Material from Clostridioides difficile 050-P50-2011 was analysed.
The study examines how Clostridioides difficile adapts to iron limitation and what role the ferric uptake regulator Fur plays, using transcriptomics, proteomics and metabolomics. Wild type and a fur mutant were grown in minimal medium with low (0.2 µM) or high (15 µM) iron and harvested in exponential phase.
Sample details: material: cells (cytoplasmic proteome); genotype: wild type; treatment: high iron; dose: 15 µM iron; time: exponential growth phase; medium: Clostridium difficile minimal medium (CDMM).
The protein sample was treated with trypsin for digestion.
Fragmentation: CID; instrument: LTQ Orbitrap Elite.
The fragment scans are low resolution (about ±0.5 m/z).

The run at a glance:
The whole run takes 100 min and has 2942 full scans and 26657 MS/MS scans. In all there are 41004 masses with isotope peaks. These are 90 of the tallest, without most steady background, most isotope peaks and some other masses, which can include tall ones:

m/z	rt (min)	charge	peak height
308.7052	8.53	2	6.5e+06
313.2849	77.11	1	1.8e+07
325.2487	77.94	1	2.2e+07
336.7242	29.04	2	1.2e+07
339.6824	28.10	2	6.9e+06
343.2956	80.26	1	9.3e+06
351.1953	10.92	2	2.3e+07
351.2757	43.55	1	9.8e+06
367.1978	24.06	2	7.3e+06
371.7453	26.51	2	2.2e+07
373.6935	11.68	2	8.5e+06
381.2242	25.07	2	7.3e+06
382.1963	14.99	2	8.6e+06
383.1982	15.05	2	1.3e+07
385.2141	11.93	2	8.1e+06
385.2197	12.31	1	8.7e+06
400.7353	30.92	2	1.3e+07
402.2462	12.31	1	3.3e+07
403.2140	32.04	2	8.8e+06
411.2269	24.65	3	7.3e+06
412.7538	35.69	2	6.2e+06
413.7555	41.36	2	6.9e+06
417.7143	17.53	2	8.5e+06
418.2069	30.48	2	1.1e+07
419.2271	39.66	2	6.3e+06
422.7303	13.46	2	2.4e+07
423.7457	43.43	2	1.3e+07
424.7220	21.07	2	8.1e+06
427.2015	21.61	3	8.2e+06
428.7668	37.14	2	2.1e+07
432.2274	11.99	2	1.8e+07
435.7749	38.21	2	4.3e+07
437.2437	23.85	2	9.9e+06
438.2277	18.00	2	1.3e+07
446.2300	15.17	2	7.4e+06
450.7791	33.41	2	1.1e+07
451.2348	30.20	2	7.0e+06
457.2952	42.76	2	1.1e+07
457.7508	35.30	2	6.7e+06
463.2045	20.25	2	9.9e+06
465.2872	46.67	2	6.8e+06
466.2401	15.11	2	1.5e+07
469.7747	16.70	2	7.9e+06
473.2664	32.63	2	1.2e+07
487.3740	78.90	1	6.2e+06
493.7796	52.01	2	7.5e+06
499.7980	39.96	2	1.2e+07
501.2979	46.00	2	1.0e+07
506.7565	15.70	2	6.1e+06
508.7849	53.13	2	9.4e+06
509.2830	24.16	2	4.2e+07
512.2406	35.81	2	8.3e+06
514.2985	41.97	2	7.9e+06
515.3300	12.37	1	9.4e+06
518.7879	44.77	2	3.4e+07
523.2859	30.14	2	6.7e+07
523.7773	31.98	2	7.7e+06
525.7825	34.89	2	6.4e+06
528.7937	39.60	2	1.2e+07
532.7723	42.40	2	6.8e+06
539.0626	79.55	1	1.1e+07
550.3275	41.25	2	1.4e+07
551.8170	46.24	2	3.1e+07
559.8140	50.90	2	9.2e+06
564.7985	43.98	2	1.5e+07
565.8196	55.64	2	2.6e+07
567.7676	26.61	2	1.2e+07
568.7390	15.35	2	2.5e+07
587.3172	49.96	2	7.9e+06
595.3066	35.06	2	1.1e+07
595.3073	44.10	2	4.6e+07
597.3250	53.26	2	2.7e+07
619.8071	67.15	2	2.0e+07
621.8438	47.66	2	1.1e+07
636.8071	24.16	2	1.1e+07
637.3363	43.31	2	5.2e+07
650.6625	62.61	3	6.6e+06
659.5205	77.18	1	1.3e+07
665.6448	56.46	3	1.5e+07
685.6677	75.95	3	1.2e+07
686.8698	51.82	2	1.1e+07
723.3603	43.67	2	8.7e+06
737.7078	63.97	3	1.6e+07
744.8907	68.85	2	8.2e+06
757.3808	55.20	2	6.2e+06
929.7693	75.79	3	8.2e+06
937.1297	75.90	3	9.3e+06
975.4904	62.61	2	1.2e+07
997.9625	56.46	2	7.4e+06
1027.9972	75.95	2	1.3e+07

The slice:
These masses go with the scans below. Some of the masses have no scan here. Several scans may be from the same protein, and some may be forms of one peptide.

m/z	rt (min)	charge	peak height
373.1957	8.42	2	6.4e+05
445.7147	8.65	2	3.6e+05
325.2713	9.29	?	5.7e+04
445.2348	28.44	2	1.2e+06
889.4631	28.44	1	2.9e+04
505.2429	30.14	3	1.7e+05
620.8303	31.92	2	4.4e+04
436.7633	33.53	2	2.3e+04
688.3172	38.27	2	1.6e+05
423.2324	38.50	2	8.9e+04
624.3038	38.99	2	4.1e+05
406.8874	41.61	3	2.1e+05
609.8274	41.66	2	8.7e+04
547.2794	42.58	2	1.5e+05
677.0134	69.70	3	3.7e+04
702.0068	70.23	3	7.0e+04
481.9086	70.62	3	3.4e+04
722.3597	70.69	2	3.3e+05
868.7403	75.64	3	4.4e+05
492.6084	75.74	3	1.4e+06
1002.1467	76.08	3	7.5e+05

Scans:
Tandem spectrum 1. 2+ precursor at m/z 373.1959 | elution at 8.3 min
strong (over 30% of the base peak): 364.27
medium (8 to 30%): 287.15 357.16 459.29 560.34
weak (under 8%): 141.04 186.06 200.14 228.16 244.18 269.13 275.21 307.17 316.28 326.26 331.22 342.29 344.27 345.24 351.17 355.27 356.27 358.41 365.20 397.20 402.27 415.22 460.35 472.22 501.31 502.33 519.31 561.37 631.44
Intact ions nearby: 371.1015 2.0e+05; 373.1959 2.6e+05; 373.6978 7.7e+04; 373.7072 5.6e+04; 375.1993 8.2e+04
Candidate: GGATGASPK
Probability: 99%
Runners-up: n/a
Identified fragments: parent-H2O 2+ = 364.27 | y5 = 459.29 | y6 = 560.34 | b4 = 287.15 | y3 = 331.22 | b3 = 186.06 | y4 = 402.27 | b6 = 415.22 | y2 = 244.18 | b4-H2O = 269.13 | y7 = 631.44 | b5 = 344.27 | y5 iso1 = 460.35 | y6 iso1 = 561.37

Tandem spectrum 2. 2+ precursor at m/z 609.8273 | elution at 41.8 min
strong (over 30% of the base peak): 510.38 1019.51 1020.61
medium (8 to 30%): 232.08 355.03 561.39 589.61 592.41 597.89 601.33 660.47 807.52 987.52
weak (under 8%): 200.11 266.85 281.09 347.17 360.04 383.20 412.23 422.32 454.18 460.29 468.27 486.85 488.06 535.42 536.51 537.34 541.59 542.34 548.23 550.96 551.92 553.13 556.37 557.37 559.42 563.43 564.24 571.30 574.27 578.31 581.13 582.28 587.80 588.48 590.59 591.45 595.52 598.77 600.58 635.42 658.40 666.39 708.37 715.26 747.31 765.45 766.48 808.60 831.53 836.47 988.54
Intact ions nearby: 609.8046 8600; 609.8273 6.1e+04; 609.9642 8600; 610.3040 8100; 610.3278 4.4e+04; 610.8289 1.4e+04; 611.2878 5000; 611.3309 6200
Candidate: AKPDFVTIDGR
Probability: 99%
Runners-up: n/a
Identified fragments: y9 = 1019.51 | y9 2+ = 510.38 | y9 iso1 = 1020.61 | y2 = 232.08 | b9 = 987.52 | y7 = 807.52 | y6 = 660.47 | y5 = 561.39 | b2 = 200.11 | b9 iso1 = 988.54 | b5 = 559.42 | b4 = 412.23 | y7 iso1 = 808.60 | b6 = 658.40 | y3 = 347.17 | y4 = 460.29

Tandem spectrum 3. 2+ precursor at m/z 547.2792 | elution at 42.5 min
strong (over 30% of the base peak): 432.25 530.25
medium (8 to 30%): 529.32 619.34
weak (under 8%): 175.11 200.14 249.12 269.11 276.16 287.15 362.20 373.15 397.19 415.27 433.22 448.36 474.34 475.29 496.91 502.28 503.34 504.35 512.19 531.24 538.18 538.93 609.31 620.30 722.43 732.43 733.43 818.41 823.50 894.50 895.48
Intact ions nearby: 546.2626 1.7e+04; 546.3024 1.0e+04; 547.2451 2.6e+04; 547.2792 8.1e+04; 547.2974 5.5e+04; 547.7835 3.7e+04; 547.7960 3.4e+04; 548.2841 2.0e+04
Candidate: TPYIDVETR
Probability: 90%
Runners-up: n/a
Identified fragments: y5 = 619.34 | parent-H2O 2+ = 538.18 | y8 2+ = 496.91 | y1 = 175.11 | y6 = 732.43 | y2 = 276.16 | y5 iso1 = 620.30 | b7 = 818.41 | y6 iso1 = 733.43 | b4 = 475.29

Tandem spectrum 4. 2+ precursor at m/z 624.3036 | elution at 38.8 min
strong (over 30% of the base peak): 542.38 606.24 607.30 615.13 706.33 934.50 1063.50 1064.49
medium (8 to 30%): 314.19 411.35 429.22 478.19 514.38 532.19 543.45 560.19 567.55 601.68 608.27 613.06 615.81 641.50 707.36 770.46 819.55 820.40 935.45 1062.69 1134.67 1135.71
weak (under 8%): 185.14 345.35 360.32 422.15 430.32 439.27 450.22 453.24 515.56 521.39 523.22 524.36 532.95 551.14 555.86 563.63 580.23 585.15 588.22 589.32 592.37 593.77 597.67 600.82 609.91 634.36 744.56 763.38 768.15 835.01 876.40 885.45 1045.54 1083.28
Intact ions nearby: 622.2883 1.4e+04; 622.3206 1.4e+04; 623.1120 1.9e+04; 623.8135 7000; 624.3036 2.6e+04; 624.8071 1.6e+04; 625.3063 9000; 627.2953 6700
Candidate: IAEDIVEDESK
Probability: 99%
Runners-up: n/a
Identified fragments: y6 = 706.33 | y5 = 607.30 | y9 = 1063.50 | parent-H2O 2+ = 615.13 | y8 = 934.50 | y9 iso1 = 1064.49 | b5 = 542.38 | y4 = 478.19 | y6 iso1 = 707.36 | a5 = 514.38 | b4 = 429.22 | y7 = 819.55 | b6 = 641.50 | b7 = 770.46 | y9 2+ = 532.19 | y5 iso1 = 608.27 | y10 = 1134.67 | b5 iso1 = 543.45 | b3 = 314.19 | b4-H2O = 411.35 | y8 iso1 = 935.45 | y5-H2O = 589.32 | y9-H2O = 1045.54 | b8 = 885.45 | b2 = 185.14 | b4 iso1 = 430.32

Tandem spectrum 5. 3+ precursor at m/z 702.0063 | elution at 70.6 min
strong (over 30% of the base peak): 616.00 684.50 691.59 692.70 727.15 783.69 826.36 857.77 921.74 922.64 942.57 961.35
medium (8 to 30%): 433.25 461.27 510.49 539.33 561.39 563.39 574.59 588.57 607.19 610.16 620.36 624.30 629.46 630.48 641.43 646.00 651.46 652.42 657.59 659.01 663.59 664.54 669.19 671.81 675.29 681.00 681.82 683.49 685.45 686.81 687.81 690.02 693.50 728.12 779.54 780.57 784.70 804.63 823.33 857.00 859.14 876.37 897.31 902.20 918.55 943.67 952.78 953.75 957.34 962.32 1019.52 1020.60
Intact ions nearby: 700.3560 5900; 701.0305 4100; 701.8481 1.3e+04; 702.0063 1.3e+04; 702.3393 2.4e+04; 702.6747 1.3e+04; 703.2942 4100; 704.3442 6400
Relative to scan 2, this peptide measures about 885.36 Da heavier. Recurring here: scan 2's y5, y9 and y9 2+.
Candidate: DM[Oxidation]EFIAYAKPDFVTIDGR
Probability: 99%
Runners-up: n/a
Identified fragments: y13 2+ = 727.15 | y16 2+ = 921.74 | y14 2+ = 783.69 | y12 2+ = 691.59 | y11 2+ = 610.16 | y9 2+ = 510.49 | b4 = 539.33 | y9 = 1019.52 | y5 = 561.39 | y15 2+ = 857.00 | y10 2+ = 574.59 | b8 = 957.34

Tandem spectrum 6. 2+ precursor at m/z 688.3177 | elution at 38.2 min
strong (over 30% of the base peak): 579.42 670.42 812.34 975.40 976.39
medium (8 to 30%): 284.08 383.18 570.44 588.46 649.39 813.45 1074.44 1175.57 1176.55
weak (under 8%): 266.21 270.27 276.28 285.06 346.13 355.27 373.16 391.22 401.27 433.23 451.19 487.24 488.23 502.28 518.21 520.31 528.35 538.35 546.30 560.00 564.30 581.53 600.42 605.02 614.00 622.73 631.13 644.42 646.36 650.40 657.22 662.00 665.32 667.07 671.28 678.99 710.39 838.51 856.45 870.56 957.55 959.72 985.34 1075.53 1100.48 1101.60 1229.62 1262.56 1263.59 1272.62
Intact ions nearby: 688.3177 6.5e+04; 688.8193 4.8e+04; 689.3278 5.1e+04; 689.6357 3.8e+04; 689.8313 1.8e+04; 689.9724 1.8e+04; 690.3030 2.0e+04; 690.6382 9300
Candidate: ISTVYYEEDEK
Probability: 99%
Runners-up: n/a
Identified fragments: y9-H2O 2+ = 579.42 | y7 = 975.40 | y6 = 812.34 | y7 iso1 = 976.39 | y9 = 1175.57 | y5 = 649.39 | y8 = 1074.44 | y9 iso1 = 1176.55 | b4-H2O = 383.18 | y6 iso1 = 813.45 | b3-H2O = 284.08 | y9 2+ = 588.46 | y8 iso1 = 1075.53 | b4 = 401.27 | y4 = 520.31 | b9 = 1100.48 | b5 = 564.30 | y7 2+ = 488.23 | y10 = 1262.56 | y10 iso1 = 1263.59 | b5-H2O = 546.30 | b8 = 985.34 | y3 = 391.22 | b7 = 856.45 | y5 iso1 = 650.40 | b9 iso1 = 1101.60

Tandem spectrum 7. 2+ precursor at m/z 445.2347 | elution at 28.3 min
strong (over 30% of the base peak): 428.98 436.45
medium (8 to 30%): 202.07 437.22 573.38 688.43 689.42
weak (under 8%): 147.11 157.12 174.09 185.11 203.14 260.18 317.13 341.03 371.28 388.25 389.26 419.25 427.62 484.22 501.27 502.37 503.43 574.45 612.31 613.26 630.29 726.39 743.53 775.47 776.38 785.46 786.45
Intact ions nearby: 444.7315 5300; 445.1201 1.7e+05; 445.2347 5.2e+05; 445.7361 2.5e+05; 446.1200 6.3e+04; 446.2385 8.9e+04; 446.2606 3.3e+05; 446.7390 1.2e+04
Candidate: NSDAIEIK
Probability: 99%
Runners-up: n/a
Identified fragments: parent-H2O 2+ = 436.45 | y6 = 688.43 | y5 = 573.38 | b2 = 202.07 | y6 iso1 = 689.42 | y3 = 389.26 | y4 = 502.37 | y2 = 260.18 | y7 = 775.47 | a2 = 174.09 | y5 iso1 = 574.45 | b5 = 501.27 | b6 = 630.29 | b3 = 317.13 | b7-NH3 = 726.39 | b6-H2O = 612.31 | y7 iso1 = 776.38 | b2-NH3 = 185.11 | y1 = 147.11 | y4 iso1 = 503.43

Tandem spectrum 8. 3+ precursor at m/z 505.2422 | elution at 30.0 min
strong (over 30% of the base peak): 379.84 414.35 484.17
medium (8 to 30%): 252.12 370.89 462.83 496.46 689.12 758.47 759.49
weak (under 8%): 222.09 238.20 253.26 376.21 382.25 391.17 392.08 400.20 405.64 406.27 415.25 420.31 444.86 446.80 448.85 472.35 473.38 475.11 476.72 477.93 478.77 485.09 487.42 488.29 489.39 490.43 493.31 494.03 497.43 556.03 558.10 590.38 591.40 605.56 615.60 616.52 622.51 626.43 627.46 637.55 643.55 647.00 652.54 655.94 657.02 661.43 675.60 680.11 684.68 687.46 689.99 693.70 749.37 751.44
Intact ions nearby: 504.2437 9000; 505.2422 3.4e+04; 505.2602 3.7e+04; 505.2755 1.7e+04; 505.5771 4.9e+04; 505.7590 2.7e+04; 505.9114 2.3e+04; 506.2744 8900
Candidate: HM[Oxidation]DIIHEM[Oxidation]AVTGK
Probability: 90%
Runners-up: n/a
Identified fragments: b9 3+ = 370.89 | y12 2+ = 689.12 | y8 2+ = 444.86 | y7 = 751.44 | b5 = 626.43 | b7 2+ = 446.80 | b5 iso1 = 627.46

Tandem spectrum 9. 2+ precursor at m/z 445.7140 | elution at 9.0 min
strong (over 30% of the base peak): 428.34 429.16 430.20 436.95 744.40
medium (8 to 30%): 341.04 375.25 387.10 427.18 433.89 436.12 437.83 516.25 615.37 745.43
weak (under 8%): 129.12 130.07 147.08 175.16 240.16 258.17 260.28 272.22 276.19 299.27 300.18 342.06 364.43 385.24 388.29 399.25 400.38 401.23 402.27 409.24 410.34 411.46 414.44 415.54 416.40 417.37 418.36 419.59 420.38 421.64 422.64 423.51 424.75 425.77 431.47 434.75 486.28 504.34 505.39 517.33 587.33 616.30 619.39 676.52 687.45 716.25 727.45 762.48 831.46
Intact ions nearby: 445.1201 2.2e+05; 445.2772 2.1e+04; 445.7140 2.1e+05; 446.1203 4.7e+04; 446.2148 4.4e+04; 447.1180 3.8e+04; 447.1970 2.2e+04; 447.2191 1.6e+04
Candidate: RDDEVEK
Probability: 99%
Runners-up: n/a
Identified fragments: parent-H2O 2+ = 436.95 | b6 = 744.40 | b5 = 615.37 | b4 = 516.25 | b3 = 387.10 | b6 iso1 = 745.43 | y3 = 375.25 | y4 = 504.34 | b5 iso1 = 616.30 | y1 = 147.08 | b4 iso1 = 517.33 | y2-H2O = 258.17 | y2 = 276.19 | b2 = 272.22 | y4-H2O = 486.28 | b3 iso1 = 388.29 | a5 = 587.33 | y4 iso1 = 505.39

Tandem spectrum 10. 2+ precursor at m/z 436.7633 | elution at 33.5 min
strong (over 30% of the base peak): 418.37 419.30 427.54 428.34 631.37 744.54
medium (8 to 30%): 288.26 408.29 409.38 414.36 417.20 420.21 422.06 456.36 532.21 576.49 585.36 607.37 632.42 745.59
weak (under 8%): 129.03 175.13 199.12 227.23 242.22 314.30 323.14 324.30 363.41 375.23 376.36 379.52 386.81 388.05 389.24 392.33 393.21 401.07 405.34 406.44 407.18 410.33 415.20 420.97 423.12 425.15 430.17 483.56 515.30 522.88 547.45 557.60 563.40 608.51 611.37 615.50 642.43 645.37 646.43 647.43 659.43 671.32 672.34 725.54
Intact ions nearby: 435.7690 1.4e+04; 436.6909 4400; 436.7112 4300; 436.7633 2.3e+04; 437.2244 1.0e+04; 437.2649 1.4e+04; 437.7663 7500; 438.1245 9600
Candidate: KLVDELR
Probability: 99%
Runners-up: n/a
Identified fragments: parent-H2O 2+ = 427.54 | y6 = 744.54 | y5 = 631.37 | y2 = 288.26 | y4 = 532.21 | y6 iso1 = 745.59 | y3 = 417.20 | b5 = 585.36 | y5 iso1 = 632.42 | b4 = 456.36 | y1 = 175.13 | b2 = 242.22 | y4-NH3 = 515.30

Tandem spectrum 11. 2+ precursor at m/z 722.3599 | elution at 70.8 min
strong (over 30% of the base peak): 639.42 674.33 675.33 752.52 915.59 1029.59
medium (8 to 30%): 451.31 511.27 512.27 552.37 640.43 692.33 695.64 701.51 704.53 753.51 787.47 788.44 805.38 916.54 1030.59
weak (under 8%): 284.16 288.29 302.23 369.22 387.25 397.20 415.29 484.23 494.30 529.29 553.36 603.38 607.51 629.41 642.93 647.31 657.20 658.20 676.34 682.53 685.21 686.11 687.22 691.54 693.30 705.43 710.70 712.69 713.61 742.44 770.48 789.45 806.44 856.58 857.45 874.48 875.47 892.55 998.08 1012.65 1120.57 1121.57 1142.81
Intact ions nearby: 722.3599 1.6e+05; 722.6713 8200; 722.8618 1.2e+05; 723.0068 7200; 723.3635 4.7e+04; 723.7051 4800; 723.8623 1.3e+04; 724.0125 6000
Candidate: EGDLNYLSTYLR
Probability: 99%
Runners-up: n/a
Identified fragments: y5 = 639.42 | y6 = 752.52 | b6-H2O = 674.33 | y7 = 915.59 | y8 = 1029.59 | b6-H2O iso1 = 675.33 | y4 = 552.37 | y7 iso1 = 916.54 | y6 iso1 = 753.51 | y5 iso1 = 640.43 | b7-H2O = 787.47 | y8 iso1 = 1030.59 | y3 = 451.31 | b5-H2O = 511.27 | b6 = 692.33 | b7 = 805.38 | b5 = 529.29 | y2 = 288.29 | b4-H2O = 397.20 | b6 iso1 = 693.30 | b8-NH3 = 875.47 | b3-H2O = 284.16 | b8-H2O = 874.48 | b3 = 302.23 | y8-NH3 = 1012.65 | y9 = 1142.81 | a4 = 387.25 | y4 iso1 = 553.36 | b7 iso1 = 806.44 | b8 = 892.55 | b4 = 415.29 | y10 2+ = 629.41

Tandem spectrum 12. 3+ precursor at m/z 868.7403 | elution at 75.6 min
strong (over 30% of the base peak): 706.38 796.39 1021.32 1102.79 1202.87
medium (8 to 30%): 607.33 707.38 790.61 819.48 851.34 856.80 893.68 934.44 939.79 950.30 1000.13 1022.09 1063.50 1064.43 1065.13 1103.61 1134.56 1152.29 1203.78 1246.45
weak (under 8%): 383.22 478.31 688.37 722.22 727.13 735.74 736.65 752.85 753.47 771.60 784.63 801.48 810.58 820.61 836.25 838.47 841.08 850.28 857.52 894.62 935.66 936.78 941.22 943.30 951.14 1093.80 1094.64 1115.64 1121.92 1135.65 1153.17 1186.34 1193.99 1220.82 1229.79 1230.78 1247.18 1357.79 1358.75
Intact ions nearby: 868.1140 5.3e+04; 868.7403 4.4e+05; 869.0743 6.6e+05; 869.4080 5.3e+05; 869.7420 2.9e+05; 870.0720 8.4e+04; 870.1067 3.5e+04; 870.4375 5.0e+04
Relative to scan 4, the neutral mass is about 1356.61 Da heavier. The peaks in common include that scan's y4, y5, y6, y7, y8, y9 and y10.
Candidate: ISTVYYEEDEKIAEDIVEDESK
Probability: 99%
Runners-up: n/a
Identified fragments: y18 2+ = 1102.79 | y20 2+ = 1202.87 | y17 2+ = 1021.32 | y6 = 706.38 | b15 2+ = 893.68 | y21 2+ = 1246.45 | y19 2+ = 1152.29 | y8 = 934.44 | b18 2+ = 1064.43 | y9 = 1063.50 | y16 2+ = 939.79 | y10 = 1134.56 | b16 2+ = 950.30 | y5 = 607.33 | y7 = 819.48 | y6 iso1 = 707.38 | y10 iso1 = 1135.65 | y14 2+ = 810.58 | b13 2+ = 771.60 | b20 2+ = 1186.34 | b7-H2O = 838.47 | y13 2+ = 752.85 | y4 = 478.31 | y7 iso1 = 820.61 | b4-H2O = 383.22

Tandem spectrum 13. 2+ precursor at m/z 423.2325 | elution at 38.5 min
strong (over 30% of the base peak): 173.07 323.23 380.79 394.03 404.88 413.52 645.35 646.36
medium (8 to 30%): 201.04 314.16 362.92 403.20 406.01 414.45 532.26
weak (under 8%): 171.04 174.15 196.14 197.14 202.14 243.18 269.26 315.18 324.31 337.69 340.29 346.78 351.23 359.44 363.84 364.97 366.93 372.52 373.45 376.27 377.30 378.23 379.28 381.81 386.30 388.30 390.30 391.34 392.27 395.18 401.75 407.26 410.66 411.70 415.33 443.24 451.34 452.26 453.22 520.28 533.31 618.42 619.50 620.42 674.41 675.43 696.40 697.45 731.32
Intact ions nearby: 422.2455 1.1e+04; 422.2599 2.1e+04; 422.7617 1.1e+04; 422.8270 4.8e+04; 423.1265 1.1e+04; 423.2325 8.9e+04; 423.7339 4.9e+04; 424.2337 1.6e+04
Candidate: SIIEPMR
Probability: 85%
Runners-up: n/a
Identified fragments: y5 = 645.35 | y5 2+ = 323.23 | a2 = 173.07 | y5 iso1 = 646.36 | b2 = 201.04 | y4 = 532.26 | y3 = 403.20 | b3 = 314.16 | b4 = 443.24 | y4 iso1 = 533.31

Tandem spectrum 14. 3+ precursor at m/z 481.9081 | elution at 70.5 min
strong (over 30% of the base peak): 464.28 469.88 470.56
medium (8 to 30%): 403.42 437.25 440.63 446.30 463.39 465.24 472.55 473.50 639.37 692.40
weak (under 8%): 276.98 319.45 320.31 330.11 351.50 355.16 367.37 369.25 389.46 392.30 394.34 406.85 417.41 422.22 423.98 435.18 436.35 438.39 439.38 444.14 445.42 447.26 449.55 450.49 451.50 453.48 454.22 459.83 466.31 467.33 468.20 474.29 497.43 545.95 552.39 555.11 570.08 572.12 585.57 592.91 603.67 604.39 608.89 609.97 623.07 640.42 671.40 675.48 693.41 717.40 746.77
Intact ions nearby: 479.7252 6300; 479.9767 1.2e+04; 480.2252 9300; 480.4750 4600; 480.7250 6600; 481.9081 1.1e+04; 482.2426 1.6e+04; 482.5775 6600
Same neutral mass as scan 11, at another charge and at about the same time. The peaks in common include that scan's b6, y4 and y5.
Candidate: EGDLNYLSTYLR
Probability: 90%
Runners-up: n/a
Identified fragments: y5 = 639.37 | b7 2+ = 403.42 | b6 = 692.40 | y5 iso1 = 640.42 | b6 iso1 = 693.41 | y4 = 552.39

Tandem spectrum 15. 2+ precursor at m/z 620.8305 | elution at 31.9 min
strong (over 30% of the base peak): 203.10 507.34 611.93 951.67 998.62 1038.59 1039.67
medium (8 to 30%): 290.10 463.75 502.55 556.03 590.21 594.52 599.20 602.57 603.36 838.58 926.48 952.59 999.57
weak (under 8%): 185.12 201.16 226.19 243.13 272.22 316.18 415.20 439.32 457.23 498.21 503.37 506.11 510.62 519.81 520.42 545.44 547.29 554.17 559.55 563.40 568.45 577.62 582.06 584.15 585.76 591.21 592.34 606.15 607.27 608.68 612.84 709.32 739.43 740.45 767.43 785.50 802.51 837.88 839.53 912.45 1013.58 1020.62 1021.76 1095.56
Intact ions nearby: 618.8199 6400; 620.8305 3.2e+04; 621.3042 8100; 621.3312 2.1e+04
Candidate: NKPVGQDVISPS
Probability: 99%
Runners-up: n/a
Identified fragments: b10 = 1038.59 | b9 = 951.67 | parent-H2O 2+ = 611.93 | y10 = 998.62 | b10 iso1 = 1039.67 | y2 = 203.10 | b9 iso1 = 952.59 | y3 = 290.10 | b8 = 838.58 | y10 iso1 = 999.57 | y5 = 502.55 | b10-H2O = 1020.62 | y8 = 802.51 | b7 = 739.43 | b2 = 243.13 | b4 = 439.32 | y2-H2O = 185.12 | b2-NH3 = 226.19 | b8 iso1 = 839.53 | y3-H2O = 272.22 | y8-NH3 = 785.50

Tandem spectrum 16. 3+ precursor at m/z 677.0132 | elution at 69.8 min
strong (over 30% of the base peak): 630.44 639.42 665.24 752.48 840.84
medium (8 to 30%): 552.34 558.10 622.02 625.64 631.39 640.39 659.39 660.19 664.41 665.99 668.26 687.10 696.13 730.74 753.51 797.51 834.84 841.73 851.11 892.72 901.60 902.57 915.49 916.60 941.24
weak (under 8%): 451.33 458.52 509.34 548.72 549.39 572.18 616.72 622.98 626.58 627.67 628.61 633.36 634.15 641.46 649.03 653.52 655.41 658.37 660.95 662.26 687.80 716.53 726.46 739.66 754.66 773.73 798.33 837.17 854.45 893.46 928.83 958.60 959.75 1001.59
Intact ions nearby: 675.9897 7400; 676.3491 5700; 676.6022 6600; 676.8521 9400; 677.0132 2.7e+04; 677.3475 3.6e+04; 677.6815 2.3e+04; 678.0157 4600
Relative to scan 11, this peptide measures about 585.31 Da heavier. Recurring here: scan 11's y3, y4, y5, y6 and y7.
Candidate: LNTEKEGDLNYLSTYLR
Probability: 99%
Runners-up: n/a
Identified fragments: y5 = 639.42 | b11-H2O 2+ = 630.44 | y6 = 752.48 | y15 2+ = 901.60 | y5 iso1 = 640.39 | y6 iso1 = 753.51 | y4 = 552.34 | b10 2+ = 558.10 | b12 2+ = 696.13 | y7 = 915.49 | y14 2+ = 851.11 | b12-H2O 2+ = 687.10 | y3 = 451.33 | y16 2+ = 958.60

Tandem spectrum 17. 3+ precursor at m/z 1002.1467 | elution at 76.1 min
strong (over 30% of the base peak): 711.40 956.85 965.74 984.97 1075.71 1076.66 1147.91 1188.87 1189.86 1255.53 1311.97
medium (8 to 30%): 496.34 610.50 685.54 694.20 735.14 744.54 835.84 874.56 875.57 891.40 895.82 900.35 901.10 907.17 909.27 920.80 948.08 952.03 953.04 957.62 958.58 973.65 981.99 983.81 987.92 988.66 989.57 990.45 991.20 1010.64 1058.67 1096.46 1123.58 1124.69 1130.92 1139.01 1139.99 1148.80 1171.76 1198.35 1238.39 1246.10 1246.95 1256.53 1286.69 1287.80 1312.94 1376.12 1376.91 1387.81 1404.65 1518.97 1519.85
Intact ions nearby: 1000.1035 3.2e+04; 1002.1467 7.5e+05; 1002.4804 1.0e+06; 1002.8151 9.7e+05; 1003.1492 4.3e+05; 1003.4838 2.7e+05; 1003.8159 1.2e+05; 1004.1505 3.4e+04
Candidate: DIHDLSVDDLYTVNSEISNYTNIQHV
Probability: 99%
Runners-up: n/a
Identified fragments: y9 = 1075.71 | b17-H2O 2+ = 956.85 | y10 = 1188.87 | b23 2+ = 1311.97 | y9 iso1 = 1076.66 | b20 2+ = 1147.91 | y6 = 711.40 | b22 2+ = 1255.53 | b17 2+ = 965.74 | y10 iso1 = 1189.86 | y8 = 988.66 | b21 2+ = 1198.35 | y7 = 874.56 | b16 2+ = 909.27 | y5 = 610.50 | b11 = 1286.69 | y4 = 496.34 | b11 iso1 = 1287.80 | b24 2+ = 1376.12 | y12 = 1404.65 | y8 iso1 = 989.57 | y9-NH3 = 1058.67 | b13-H2O 2+ = 735.14 | y7 iso1 = 875.57 | b12 = 1387.81 | y13 = 1518.97 | y13 iso1 = 1519.85 | b9 = 1010.64 | b10 = 1123.58 | y10-NH3 = 1171.76

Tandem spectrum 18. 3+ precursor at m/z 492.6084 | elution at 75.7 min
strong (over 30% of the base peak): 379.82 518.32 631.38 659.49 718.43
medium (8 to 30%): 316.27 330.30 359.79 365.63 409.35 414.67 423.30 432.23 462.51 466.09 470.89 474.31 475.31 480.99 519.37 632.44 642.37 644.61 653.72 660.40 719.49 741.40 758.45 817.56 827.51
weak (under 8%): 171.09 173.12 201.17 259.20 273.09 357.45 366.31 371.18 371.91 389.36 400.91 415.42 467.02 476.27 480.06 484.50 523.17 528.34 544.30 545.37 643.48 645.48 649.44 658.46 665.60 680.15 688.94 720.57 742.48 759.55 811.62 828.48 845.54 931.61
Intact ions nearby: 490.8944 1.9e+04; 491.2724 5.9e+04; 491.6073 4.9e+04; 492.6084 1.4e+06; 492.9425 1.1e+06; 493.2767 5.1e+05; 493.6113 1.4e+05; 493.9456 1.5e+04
Candidate: VANFLNVSLEELK
Probability: 99%
Runners-up: n/a
Identified fragments: y6 = 718.43 | y5 = 631.38 | b6 = 659.49 | y4 = 518.32 | b7 2+ = 379.82 | y6 2+ = 359.79 | b8 2+ = 423.30 | y6 iso1 = 719.49 | b9-H2O 2+ = 470.89 | y7 2+ = 409.35 | b6 iso1 = 660.40 | b7-NH3 = 741.40 | y8 2+ = 466.09 | b7 = 758.45 | b6-NH3 = 642.37 | y5 2+ = 316.27 | y11-H2O 2+ = 644.61 | b6 2+ = 330.30 | y11 2+ = 653.72 | y5 iso1 = 632.44 | b4 = 432.23 | y4 iso1 = 519.37 | y7 = 817.56 | b8-H2O = 827.51 | b6-NH3 iso1 = 643.48 | y8 = 931.61 | b5 = 545.37 | b7 iso1 = 759.55 | y3 = 389.36 | y12 2+ = 688.94 | b7-NH3 iso1 = 742.48 | b10 2+ = 544.30 | b8 = 845.54 | b5-NH3 = 528.34 | b2 = 171.09

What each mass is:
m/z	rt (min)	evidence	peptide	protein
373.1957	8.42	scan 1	GGATGASPK	gltB
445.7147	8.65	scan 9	RDDEVEK	gltB
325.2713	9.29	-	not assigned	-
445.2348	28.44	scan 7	NSDAIEIK	gltB
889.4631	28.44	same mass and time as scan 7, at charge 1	NSDAIEIK	gltB
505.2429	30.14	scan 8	HM[Oxidation]DIIHEM[Oxidation]AVTGK	gltB
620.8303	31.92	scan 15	NKPVGQDVISPS	gltB
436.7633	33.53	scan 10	KLVDELR	gltB
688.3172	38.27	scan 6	ISTVYYEEDEK	gltB
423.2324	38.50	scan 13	SIIEPMR	gltB
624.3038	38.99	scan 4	IAEDIVEDESK	gltB
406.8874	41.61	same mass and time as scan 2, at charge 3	AKPDFVTIDGR	gltB
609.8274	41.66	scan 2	AKPDFVTIDGR	gltB
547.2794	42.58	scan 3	TPYIDVETR	feoB
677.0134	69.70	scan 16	LNTEKEGDLNYLSTYLR	gltB
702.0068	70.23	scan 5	DM[Oxidation]EFIAYAKPDFVTIDGR	gltB
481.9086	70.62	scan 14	EGDLNYLSTYLR	gltB
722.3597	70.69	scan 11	EGDLNYLSTYLR	gltB
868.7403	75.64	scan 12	ISTVYYEEDEKIAEDIVEDESK	gltB
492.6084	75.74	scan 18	VANFLNVSLEELK	gltB
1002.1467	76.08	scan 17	DIHDLSVDDLYTVNSEISNYTNIQHV	gltB

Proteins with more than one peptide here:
- Scans 1, 2, 4, 5, 6, 7, 8, 9, 10, 11, 12, 13, 14, 15, 16, 17 and 18: 16 peptides of Oxidative stress glutamate synthase (gltB, A0AB74QB90). These scans cover residues 44-109, 223-230, 257-268, 281-287, 307-333, 433-445 and 455-480 of its 480 residues.